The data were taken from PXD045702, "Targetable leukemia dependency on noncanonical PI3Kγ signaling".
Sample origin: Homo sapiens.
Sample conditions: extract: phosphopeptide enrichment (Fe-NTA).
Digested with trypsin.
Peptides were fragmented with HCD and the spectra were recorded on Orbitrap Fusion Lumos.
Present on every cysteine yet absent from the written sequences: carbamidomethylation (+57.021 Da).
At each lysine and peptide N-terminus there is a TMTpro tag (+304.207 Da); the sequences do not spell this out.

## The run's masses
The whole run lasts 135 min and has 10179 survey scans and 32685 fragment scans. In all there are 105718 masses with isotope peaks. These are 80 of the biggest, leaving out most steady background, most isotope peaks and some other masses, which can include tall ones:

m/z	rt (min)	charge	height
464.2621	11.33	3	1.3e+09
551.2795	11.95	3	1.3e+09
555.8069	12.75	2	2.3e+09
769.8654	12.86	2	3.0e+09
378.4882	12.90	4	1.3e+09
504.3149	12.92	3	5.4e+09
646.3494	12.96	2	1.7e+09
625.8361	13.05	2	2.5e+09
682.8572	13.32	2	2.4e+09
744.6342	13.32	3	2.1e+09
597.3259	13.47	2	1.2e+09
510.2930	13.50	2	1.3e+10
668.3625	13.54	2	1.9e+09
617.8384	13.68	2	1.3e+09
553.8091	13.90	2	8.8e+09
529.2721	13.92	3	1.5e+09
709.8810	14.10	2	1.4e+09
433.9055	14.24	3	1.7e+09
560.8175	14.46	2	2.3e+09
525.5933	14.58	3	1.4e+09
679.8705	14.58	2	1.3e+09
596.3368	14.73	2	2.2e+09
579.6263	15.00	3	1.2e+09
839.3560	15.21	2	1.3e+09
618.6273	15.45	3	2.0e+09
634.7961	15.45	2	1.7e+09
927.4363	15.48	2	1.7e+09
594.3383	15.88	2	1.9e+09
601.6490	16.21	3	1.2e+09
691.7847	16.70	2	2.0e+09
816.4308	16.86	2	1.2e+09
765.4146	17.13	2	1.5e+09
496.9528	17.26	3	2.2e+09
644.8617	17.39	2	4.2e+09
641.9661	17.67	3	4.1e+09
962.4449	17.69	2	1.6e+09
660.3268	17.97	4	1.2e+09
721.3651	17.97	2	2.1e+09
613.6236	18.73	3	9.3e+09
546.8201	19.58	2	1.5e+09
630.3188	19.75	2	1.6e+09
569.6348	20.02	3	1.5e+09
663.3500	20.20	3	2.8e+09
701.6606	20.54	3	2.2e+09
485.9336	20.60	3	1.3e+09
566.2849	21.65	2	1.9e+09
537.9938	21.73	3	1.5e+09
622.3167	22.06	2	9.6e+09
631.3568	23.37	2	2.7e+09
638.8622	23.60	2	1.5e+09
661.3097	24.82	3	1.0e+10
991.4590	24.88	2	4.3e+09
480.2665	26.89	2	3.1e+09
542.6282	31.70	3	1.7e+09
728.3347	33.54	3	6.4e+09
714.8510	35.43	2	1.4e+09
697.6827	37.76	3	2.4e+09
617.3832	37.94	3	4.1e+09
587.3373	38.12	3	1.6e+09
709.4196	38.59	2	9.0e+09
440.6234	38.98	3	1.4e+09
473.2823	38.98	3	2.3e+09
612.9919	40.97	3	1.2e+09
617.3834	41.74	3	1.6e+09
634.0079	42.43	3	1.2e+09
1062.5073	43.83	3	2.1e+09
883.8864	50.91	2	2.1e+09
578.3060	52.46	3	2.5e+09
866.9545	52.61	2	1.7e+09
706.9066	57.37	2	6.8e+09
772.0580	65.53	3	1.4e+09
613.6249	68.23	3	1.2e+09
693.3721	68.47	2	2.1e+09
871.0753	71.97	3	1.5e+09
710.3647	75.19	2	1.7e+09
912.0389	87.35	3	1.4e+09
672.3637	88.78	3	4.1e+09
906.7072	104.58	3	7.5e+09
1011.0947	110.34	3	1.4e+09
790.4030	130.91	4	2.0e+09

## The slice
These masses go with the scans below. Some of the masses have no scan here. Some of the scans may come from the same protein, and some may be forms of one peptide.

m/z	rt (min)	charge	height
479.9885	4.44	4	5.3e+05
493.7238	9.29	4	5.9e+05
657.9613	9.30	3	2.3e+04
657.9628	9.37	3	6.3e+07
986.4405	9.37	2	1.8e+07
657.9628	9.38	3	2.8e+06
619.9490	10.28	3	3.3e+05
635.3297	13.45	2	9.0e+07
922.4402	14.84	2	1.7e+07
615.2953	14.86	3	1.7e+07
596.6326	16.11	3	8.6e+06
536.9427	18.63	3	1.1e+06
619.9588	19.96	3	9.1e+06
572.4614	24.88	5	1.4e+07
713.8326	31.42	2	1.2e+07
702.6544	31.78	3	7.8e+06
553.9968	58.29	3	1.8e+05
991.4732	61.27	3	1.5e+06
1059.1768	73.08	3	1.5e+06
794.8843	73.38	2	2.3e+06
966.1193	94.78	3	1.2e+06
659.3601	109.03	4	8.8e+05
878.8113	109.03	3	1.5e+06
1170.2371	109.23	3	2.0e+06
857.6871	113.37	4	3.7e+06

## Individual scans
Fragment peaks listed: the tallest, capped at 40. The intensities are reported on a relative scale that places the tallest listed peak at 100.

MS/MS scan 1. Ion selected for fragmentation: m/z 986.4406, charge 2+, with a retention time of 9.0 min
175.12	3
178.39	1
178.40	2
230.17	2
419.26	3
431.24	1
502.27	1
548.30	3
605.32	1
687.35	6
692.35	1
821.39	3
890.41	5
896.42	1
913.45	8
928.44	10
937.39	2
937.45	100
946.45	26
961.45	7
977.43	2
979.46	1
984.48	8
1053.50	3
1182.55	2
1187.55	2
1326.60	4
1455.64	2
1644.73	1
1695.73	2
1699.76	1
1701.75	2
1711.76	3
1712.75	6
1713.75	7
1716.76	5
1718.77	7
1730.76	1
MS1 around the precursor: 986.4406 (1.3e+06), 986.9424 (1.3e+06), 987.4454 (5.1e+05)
Putative peptide: NEGSES(ph)APEGQAQQR
How sure: 0.99
Not ruled out: nothing close
Ion assignments:
937.45,parent-H3PO4++
913.45,y8
984.48,y9
961.45,b7-H3PO4
687.35,y6
890.41,b6-H3PO4
1326.60,y13-H3PO4
1053.50,y10-H3PO4
548.30,b2
419.26,b1
175.12,y1
821.39,b5
1455.64,y14-H3PO4
1187.55,b9-H3PO4
977.43,parent-H2O++
1182.55,y11-H3PO4
502.27,y4
692.35,b4
896.42,y8-NH3
605.32,b3
431.24,y3

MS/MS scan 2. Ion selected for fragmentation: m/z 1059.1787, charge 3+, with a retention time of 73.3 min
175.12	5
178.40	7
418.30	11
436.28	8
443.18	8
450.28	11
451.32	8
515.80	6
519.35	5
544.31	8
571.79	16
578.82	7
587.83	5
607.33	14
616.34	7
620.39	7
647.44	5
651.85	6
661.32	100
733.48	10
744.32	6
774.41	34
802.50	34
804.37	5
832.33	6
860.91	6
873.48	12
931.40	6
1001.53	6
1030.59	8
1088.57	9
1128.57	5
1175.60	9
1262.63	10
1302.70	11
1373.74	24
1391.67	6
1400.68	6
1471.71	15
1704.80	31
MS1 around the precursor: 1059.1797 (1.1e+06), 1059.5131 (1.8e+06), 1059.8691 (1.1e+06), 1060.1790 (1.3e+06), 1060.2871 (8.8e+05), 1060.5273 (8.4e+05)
Putative peptide: ITTLS(ph)PMGSGAAPSEESSSQVLPSSSQR
How sure: 0.99
Not ruled out: nothing close
Ion assignments:
661.32,y6
802.50,b5-H3PO4
774.41,y7
1704.80,y16
1373.74,b12-H3PO4
1471.71,b12
873.48,y8
418.30,b1
1302.70,b11-H3PO4
733.48,b4
1262.63,y12
1088.57,y10
1175.60,y11
443.18,internal-PSEE
1030.59,b7-H3PO4
620.39,b3
1400.68,b11
1001.53,y9
1391.67,y13
519.35,b2
175.12,y1
1128.57,b7

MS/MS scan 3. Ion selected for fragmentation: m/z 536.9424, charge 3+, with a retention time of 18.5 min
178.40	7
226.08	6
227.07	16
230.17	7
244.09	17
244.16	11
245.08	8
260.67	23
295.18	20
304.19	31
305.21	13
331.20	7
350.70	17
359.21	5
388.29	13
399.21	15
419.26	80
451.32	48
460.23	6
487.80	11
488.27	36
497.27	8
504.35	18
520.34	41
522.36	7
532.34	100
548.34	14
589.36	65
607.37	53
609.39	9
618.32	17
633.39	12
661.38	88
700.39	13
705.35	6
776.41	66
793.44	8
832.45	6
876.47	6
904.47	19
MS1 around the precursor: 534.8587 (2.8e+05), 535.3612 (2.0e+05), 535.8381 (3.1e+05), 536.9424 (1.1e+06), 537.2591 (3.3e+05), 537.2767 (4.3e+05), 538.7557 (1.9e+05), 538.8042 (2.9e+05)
Putative peptide: NLEDQSS(ph)K
How sure: 0.99
Not ruled out: nothing close
Ion assignments:
532.34,b2
661.38,b3
419.26,b1
776.41,b4
607.37,y3-H3PO4
451.32,y1
520.34,y2-H3PO4
304.19,y3-H3PO4++
260.67,y2-H3PO4++
904.47,b5
504.35,a2
244.09,internal-DQ
618.32,y2
227.07,internal-ED-H2O
305.21,tag ion
633.39,a3
245.08,internal-ED
876.47,a5
705.35,y3

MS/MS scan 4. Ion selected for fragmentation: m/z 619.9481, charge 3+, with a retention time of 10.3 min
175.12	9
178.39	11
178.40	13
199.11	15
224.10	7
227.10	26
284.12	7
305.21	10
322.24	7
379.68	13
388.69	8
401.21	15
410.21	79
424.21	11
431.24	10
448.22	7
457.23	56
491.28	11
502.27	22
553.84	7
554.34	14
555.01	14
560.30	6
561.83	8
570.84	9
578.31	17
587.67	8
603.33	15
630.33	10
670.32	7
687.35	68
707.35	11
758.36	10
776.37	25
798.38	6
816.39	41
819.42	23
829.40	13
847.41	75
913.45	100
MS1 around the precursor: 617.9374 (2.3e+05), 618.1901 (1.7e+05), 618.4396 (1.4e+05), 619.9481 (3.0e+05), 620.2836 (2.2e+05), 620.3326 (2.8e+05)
Relative to scan 1, this peptide measures about 114.04 Da lighter. Shared peaks include that scan's y1, y3, y4, y6 and y8. Shifted by that mass: that scan's b3 to 491.28 (b2 here), b4 to 578.31 (b3 here), b5 to 707.35 (b4 here).
Putative peptide: EGSES(ph)APEGQAQQR
How sure: 0.98
Not ruled out: nothing close
Ion assignments:
913.45,y8
847.41,b6-H3PO4
687.35,y6
457.23,y8++
816.39,y7
227.10,internal-PE
776.37,b5-H3PO4
502.27,y4
578.31,b3
199.11,internal-PE-CO
491.28,b2
707.35,b4
431.24,y3
630.33,y5
305.21,tag ion
175.12,y1
284.12,internal-PEG
670.32,y6-NH3
448.22,y8-H2O++
798.38,y7-H2O
560.30,b3-H2O

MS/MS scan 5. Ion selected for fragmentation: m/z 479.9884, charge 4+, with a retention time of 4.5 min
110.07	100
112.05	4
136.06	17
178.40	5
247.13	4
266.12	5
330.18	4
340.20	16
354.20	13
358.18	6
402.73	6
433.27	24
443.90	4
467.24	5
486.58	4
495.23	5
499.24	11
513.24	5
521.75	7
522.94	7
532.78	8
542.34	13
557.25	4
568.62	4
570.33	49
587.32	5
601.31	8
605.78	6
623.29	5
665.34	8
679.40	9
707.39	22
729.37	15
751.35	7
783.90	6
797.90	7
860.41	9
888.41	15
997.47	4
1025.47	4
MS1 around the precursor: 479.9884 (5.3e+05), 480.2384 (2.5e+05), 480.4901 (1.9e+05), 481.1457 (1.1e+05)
Putative peptide: unidentified

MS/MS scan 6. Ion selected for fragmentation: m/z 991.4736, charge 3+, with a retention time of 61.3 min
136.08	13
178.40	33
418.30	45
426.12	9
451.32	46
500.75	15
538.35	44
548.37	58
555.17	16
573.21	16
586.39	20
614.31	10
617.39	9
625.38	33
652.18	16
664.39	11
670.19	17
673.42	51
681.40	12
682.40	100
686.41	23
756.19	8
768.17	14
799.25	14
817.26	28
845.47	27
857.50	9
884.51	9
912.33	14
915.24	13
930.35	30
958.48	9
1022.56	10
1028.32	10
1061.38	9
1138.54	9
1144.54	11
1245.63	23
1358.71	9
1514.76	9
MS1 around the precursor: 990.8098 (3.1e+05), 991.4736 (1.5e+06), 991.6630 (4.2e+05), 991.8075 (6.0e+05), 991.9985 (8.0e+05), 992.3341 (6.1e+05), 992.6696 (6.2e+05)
Putative peptide: LPASPSGSEDLSSVSSS(ph)PTSS(ph)PK
How sure: 0.30
Not ruled out: LPASPSGSEDLSSVS(ph)SSPTSS(ph)PK (0.15); LPASPSGSEDLSSVSS(ph)SPTSS(ph)PK (0.15); LPASPSGSEDLSS(ph)VSSSPTSS(ph)PK (0.10)
The fragments leave the site open.
Ion assignments (first sequence):
548.37,y2
673.42,b4
451.32,y1
418.30,b1
1245.63,b10
586.39,b3
573.21,internal-PSGSED
500.75,y6++
1358.71,b11
857.50,b6
617.39,y3-H3PO4
1514.76,b13-H2O

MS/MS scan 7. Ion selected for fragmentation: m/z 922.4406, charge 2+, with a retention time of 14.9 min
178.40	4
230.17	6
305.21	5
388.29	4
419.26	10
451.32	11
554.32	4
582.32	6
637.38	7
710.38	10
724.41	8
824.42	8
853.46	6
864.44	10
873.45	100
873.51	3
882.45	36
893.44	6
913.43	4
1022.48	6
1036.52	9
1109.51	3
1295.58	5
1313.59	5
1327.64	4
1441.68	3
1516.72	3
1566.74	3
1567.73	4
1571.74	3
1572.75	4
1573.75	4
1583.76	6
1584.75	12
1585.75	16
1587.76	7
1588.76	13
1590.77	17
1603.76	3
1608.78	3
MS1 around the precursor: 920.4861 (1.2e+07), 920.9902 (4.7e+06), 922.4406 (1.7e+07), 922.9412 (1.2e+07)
Putative peptide: NYQNS(ph)ESGEK
How sure: 0.99
Not ruled out: nothing close
Ion assignments:
873.45,parent-H3PO4++
451.32,y1
710.38,b3
419.26,b1
1036.52,y7-H3PO4
824.42,b4
724.41,y4
637.38,y3
893.44,b5-H3PO4
1022.48,b6-H3PO4
582.32,b2
853.46,y5
305.21,tag ion
1295.58,b9-H3PO4
1327.64,y9-H3PO4
554.32,a2
913.43,parent-H2O++
1109.51,b7-H3PO4

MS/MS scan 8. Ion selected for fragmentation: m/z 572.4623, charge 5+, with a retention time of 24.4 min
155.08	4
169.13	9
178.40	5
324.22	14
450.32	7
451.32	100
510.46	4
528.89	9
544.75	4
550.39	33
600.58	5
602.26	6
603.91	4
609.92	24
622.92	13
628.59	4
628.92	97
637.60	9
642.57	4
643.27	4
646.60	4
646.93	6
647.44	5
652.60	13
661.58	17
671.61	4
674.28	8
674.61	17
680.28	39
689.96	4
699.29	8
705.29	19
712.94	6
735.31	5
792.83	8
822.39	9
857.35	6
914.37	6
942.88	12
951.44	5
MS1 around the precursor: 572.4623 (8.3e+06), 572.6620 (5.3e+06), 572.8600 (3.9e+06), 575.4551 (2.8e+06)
Putative peptide: FAS(ph)DDEHDEHDENGATGPVK
How sure: 0.99
Not ruled out: nothing close
Ion assignments:
451.32,y1
550.39,y2
661.58,b14+++
324.22,y3++
942.88,b14-H3PO4++
822.39,b5-H3PO4
792.83,b11-H3PO4++
857.35,b12-H3PO4++
914.37,b13-H3PO4++
602.26,b8-H3PO4++
951.44,b6-H3PO4
647.44,y3
735.31,b10-H3PO4++
155.08,internal-GP
544.75,b7-H3PO4++
642.57,b13+++

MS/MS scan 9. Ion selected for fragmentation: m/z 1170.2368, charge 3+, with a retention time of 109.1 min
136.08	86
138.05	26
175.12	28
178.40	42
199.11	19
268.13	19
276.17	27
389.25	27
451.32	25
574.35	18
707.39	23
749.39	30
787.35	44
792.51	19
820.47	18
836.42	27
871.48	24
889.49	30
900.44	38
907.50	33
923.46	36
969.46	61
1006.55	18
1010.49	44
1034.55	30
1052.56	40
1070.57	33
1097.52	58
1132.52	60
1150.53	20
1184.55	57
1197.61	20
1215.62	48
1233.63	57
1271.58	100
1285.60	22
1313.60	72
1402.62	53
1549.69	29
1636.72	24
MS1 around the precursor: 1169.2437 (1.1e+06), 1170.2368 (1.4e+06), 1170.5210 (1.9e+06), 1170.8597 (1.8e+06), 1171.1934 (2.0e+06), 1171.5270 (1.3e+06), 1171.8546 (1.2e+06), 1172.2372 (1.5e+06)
Putative peptide: ATISGCHRGNSFDGSLSSQTSQERGPSHSR as its M+1 isotope
How sure: 0.20
Not ruled out: LENS(ph)VS(ph)APEPDISEEELSPEVIVEK as its M+1 isotope (0.15); LENSVS(ph)APEPDISEEELS(ph)PEVIVEK as its M+1 isotope (0.10); LEN(deam)SVSAPEPDIS(ph)EEELS(ph)PEVIVEK (0.05)
Ion assignments (first sequence):
1132.52,y21++
1184.55,b20++
175.12,y1

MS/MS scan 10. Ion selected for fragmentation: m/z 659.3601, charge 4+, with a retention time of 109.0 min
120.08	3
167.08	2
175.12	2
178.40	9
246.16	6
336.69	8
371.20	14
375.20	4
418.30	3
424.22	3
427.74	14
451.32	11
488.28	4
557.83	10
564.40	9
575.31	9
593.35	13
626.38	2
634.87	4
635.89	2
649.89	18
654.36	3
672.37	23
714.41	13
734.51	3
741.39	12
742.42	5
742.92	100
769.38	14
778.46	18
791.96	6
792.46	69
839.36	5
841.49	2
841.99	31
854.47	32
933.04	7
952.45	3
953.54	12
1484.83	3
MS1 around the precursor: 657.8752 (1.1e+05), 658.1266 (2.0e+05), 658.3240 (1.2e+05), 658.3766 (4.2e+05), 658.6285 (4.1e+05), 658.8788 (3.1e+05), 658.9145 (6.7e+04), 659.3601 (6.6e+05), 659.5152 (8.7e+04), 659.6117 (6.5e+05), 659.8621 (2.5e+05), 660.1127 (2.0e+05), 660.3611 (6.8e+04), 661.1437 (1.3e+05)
Putative peptide: LLSRPQDALEGVVLS(ph)PSLEAR
How sure: 0.99
Not ruled out: nothing close
Ion assignments:
742.92,b11++
792.46,b12++
854.47,y8-H3PO4
841.99,b13++
672.37,y6
649.89,b9++
427.74,y8-H3PO4++
371.20,y7-H3PO4++
593.35,b8++
714.41,b10++
953.54,y9-H3PO4
741.39,y7-H3PO4
557.83,b7++
575.31,y5
336.69,y6++
933.04,b15-H3PO4++
246.16,y2
839.36,y7
375.20,y3
488.28,y4
634.87,parent-H3PO4++++
654.36,y6-H2O
952.45,y8
1484.83,b11
418.30,b1
175.12,y1

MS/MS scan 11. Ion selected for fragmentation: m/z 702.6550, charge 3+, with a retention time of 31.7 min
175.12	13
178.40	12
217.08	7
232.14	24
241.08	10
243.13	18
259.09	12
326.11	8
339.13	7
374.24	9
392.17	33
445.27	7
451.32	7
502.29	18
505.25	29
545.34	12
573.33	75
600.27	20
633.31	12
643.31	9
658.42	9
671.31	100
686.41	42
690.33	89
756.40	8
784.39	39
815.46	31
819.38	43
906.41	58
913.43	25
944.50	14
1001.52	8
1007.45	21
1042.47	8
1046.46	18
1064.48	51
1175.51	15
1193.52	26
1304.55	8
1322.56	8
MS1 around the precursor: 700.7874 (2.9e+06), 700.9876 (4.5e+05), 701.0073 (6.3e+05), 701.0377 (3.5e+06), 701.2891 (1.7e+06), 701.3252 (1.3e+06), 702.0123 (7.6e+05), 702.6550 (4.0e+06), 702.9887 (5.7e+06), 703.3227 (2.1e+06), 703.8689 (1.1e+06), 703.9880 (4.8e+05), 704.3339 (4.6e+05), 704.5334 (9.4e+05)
Putative peptide: S(ph)AGALEEGTSEGQLCGR
How sure: 0.99
Not ruled out: nothing close
Ion assignments:
671.31,b4
690.33,y6
573.33,b4-H3PO4
906.41,y8
1064.48,y10
819.38,y7
686.41,b5-H3PO4
784.39,b5
392.17,y3
815.46,b6-H3PO4
505.25,y4
1193.52,y11
913.43,b6
232.14,y2
1007.45,y9
600.27,b3
1046.46,y10-H2O
502.29,b3-H3PO4
243.13,internal-LE
1175.51,y11-H2O
944.50,b7-H3PO4
175.12,y1
259.09,internal-EE
633.31,y5
241.08,internal-EE-H2O
643.31,a4
1042.47,b7
1322.56,y12
1001.52,b8-H3PO4
756.40,a5
1304.55,y12-H2O
217.08,internal-SE
445.27,b2-H3PO4

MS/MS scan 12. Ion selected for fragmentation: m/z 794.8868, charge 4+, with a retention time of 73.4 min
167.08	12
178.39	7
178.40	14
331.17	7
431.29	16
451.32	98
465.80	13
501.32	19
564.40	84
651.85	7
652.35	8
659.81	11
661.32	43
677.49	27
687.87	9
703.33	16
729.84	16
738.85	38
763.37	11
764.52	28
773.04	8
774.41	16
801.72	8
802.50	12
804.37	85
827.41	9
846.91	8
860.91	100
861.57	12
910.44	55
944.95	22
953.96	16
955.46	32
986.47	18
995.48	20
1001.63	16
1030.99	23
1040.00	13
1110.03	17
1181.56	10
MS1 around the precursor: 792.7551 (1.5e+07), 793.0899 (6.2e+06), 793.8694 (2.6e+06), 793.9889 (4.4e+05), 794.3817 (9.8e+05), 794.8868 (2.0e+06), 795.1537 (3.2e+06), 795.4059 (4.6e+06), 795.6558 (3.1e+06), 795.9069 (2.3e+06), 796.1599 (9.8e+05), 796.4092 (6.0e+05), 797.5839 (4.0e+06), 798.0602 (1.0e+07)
Putative peptide: ITTLS(ph)PMGSGAAPSEESSSQVLPSSSQR as its M+1 isotope
How sure: 0.40
Not ruled out: IT(ph)TLSPMGSGAAPSEESSSQVLPSSSQR as its M+1 isotope (0.10); ITT(ph)LSPMGSGAAPSEESSSQVLPSSSQR as its M+1 isotope (0.05)
The fragments leave the site open.
Ion assignments (first sequence):
804.37,y15++
661.32,y6
774.41,y7
802.50,b5-H3PO4
331.17,y6++

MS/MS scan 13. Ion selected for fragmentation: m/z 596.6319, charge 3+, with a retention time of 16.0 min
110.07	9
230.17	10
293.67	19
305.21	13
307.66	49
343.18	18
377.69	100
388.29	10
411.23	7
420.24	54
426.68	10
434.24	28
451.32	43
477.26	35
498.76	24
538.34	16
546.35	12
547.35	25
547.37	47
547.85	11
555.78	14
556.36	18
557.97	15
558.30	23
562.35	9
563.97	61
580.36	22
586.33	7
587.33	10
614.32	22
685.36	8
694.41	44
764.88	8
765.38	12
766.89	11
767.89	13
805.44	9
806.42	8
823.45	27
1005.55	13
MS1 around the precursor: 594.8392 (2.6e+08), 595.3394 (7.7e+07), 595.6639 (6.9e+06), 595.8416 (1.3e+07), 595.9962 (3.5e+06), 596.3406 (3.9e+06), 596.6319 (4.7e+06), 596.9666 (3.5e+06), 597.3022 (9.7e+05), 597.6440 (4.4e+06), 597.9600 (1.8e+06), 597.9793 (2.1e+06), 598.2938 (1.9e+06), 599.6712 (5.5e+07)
Putative peptide: GDHAS(ph)LENEK
How sure: 0.99
Not ruled out: nothing close
Ion assignments:
377.69,b5-H3PO4++
563.97,parent-H3PO4+++
307.66,b3++
694.41,y3
451.32,y1
477.26,b2
434.24,b6-H3PO4++
823.45,y4
498.76,b7-H3PO4++
580.36,y2
614.32,b3
343.18,b4++
555.78,b8-H3PO4++
1005.55,y6-H3PO4
305.21,tag ion
426.68,b5++
110.07,imm(H)
805.44,y4-H2O
562.35,y2-H2O
806.42,y4-NH3
685.36,b4
586.33,a3

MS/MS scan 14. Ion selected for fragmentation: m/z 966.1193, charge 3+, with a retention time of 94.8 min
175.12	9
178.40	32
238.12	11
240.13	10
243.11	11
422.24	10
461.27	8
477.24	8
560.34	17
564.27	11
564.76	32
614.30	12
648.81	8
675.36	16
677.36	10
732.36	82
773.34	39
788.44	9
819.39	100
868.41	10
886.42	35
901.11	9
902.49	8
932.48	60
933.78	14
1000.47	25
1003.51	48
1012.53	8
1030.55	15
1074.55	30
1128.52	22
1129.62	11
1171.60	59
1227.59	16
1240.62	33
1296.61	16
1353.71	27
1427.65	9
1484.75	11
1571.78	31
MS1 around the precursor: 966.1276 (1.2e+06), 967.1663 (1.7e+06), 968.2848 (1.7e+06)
Putative peptide: SS(ph)VDLNQVSMLS(ph)PAALSPASSSQR
How sure: 0.55
Not ruled out: S(ph)SVDLNQVSMLS(ph)PAALSPASSSQR (0.45)
The fragments leave the site open.
Ion assignments (first sequence):
819.39,y8
732.36,y7
932.48,y9
1171.60,y12
1003.51,y10
773.34,b4
886.42,b5
1240.62,y13-H3PO4
1571.78,y16-H3PO4
1074.55,y11
1353.71,y14-H3PO4
1000.47,b6
1128.52,b7
560.34,b3-H3PO4
1227.59,b8
675.36,b4-H3PO4
1296.61,b9-H2O
1030.55,b7-H3PO4
564.27,y5
1129.62,b8-H3PO4
1484.75,y15-H3PO4
243.11,internal-NQ
677.36,y14-H3PO4++
240.13,internal-PAA
868.41,b5-H2O
175.12,y1
1427.65,b10-H2O
788.44,b5-H3PO4
461.27,b2-H3PO4
902.49,b6-H3PO4
477.24,y4

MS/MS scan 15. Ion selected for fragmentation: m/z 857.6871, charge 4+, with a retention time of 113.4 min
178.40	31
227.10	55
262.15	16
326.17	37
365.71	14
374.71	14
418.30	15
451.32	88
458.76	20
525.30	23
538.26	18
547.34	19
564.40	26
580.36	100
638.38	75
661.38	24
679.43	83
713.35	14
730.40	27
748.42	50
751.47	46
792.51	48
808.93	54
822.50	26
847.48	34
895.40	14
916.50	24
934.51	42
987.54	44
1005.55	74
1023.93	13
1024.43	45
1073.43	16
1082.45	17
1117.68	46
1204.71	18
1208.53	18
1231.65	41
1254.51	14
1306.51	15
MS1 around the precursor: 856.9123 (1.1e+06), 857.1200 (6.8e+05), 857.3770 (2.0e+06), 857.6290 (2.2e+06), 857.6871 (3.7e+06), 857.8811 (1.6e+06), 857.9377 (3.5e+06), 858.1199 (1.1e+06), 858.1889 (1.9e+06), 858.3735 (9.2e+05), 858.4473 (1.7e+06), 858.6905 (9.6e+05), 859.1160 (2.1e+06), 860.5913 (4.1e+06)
Putative peptide: LENSVSAPEPDIS(ph)EEELSPEVIVEK
How sure: 0.75
Not ruled out: LENSVSAPEPDISEEELS(ph)PEVIVEK (0.20)
The fragments leave the site open.
Ion assignments (first sequence):
580.36,y2
451.32,y1
679.43,y3
1005.55,b7
227.10,internal-PE
748.42,b4
792.51,y4
1117.68,y7
987.54,b7-H2O
934.51,b6
1231.65,b9
326.17,internal-PDI
847.48,b5
730.40,b4-H2O
661.38,b3
916.50,b6-H2O
547.34,b2
1204.71,y8
418.30,b1

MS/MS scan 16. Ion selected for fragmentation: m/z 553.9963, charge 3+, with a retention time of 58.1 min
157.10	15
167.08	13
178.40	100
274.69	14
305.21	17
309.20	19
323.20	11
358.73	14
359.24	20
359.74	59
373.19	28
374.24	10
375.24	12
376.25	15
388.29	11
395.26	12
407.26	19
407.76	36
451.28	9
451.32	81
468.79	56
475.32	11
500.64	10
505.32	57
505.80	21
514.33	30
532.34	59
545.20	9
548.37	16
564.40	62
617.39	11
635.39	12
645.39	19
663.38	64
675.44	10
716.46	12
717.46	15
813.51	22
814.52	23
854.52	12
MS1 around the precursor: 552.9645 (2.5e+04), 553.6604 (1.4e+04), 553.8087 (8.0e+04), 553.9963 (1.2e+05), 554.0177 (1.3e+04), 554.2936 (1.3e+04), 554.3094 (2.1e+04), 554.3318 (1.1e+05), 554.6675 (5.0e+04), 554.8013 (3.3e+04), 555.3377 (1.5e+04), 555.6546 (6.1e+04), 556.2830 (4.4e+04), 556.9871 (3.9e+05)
Putative peptide: none found

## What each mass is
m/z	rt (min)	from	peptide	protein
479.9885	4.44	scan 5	not assigned	-
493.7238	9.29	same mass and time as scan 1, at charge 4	NEGSES(ph)APEGQAQQR	YBX1
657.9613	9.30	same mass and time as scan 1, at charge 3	NEGSES(ph)APEGQAQQR	YBX1
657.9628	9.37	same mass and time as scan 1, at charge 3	NEGSES(ph)APEGQAQQR	YBX1
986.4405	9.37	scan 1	NEGSES(ph)APEGQAQQR	YBX1
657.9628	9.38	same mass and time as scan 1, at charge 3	NEGSES(ph)APEGQAQQR	YBX1
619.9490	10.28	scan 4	EGSES(ph)APEGQAQQR	YBX1
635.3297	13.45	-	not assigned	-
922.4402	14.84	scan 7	NYQNS(ph)ESGEK	YBX1
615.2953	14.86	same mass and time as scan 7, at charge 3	NYQNS(ph)ESGEK	YBX1
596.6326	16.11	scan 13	GDHAS(ph)LENEK	RFTN1
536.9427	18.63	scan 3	NLEDQSS(ph)K	RFTN1
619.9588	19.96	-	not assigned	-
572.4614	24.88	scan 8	FAS(ph)DDEHDEHDENGATGPVK	SSB
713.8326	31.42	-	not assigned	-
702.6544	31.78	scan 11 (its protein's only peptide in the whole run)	S(ph)AGALEEGTSEGQLCGR	ARMC10 (rests on one peptide)
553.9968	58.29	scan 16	not assigned	-
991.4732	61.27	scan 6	LPASPSGSEDLSSVSSS(ph)PTSS(ph)PK (only a guess)	KANSL3, if the peptide is right
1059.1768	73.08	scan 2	ITTLS(ph)PMGSGAAPSEESSSQVLPSSSQR	KANSL3
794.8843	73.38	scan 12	ITTLS(ph)PMGSGAAPSEESSSQVLPSSSQR as its M+1 isotope (only a guess)	KANSL3, if the peptide is right
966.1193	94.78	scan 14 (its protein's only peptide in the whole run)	SS(ph)VDLNQVSMLS(ph)PAALSPASSSQR (site uncertain)	SUPT20H (rests on one peptide)
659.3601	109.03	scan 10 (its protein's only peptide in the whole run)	LLSRPQDALEGVVLS(ph)PSLEAR	ATAD3A (rests on one peptide)
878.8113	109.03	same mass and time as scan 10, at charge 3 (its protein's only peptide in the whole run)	LLSRPQDALEGVVLS(ph)PSLEAR	ATAD3A (rests on one peptide)
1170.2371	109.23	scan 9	ATISGCHRGNSFDGSLSSQTSQERGPSHSR as its M+1 isotope (only a guess)	-
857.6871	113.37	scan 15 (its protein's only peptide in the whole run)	LENSVSAPEPDIS(ph)EEELSPEVIVEK (site uncertain)	ZNF184 (rests on one peptide)

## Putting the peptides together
- Scans 1, 4 and 7: 3 peptides of Y-box-binding protein 1 (YBX1, P67809). These scans cover residues 161-185 of its 324 residues.
- Scans 3 and 13: 2 peptides of Raftlin (RFTN1, Q14699). These scans cover residues 195-204 and 480-487 of its 578 residues.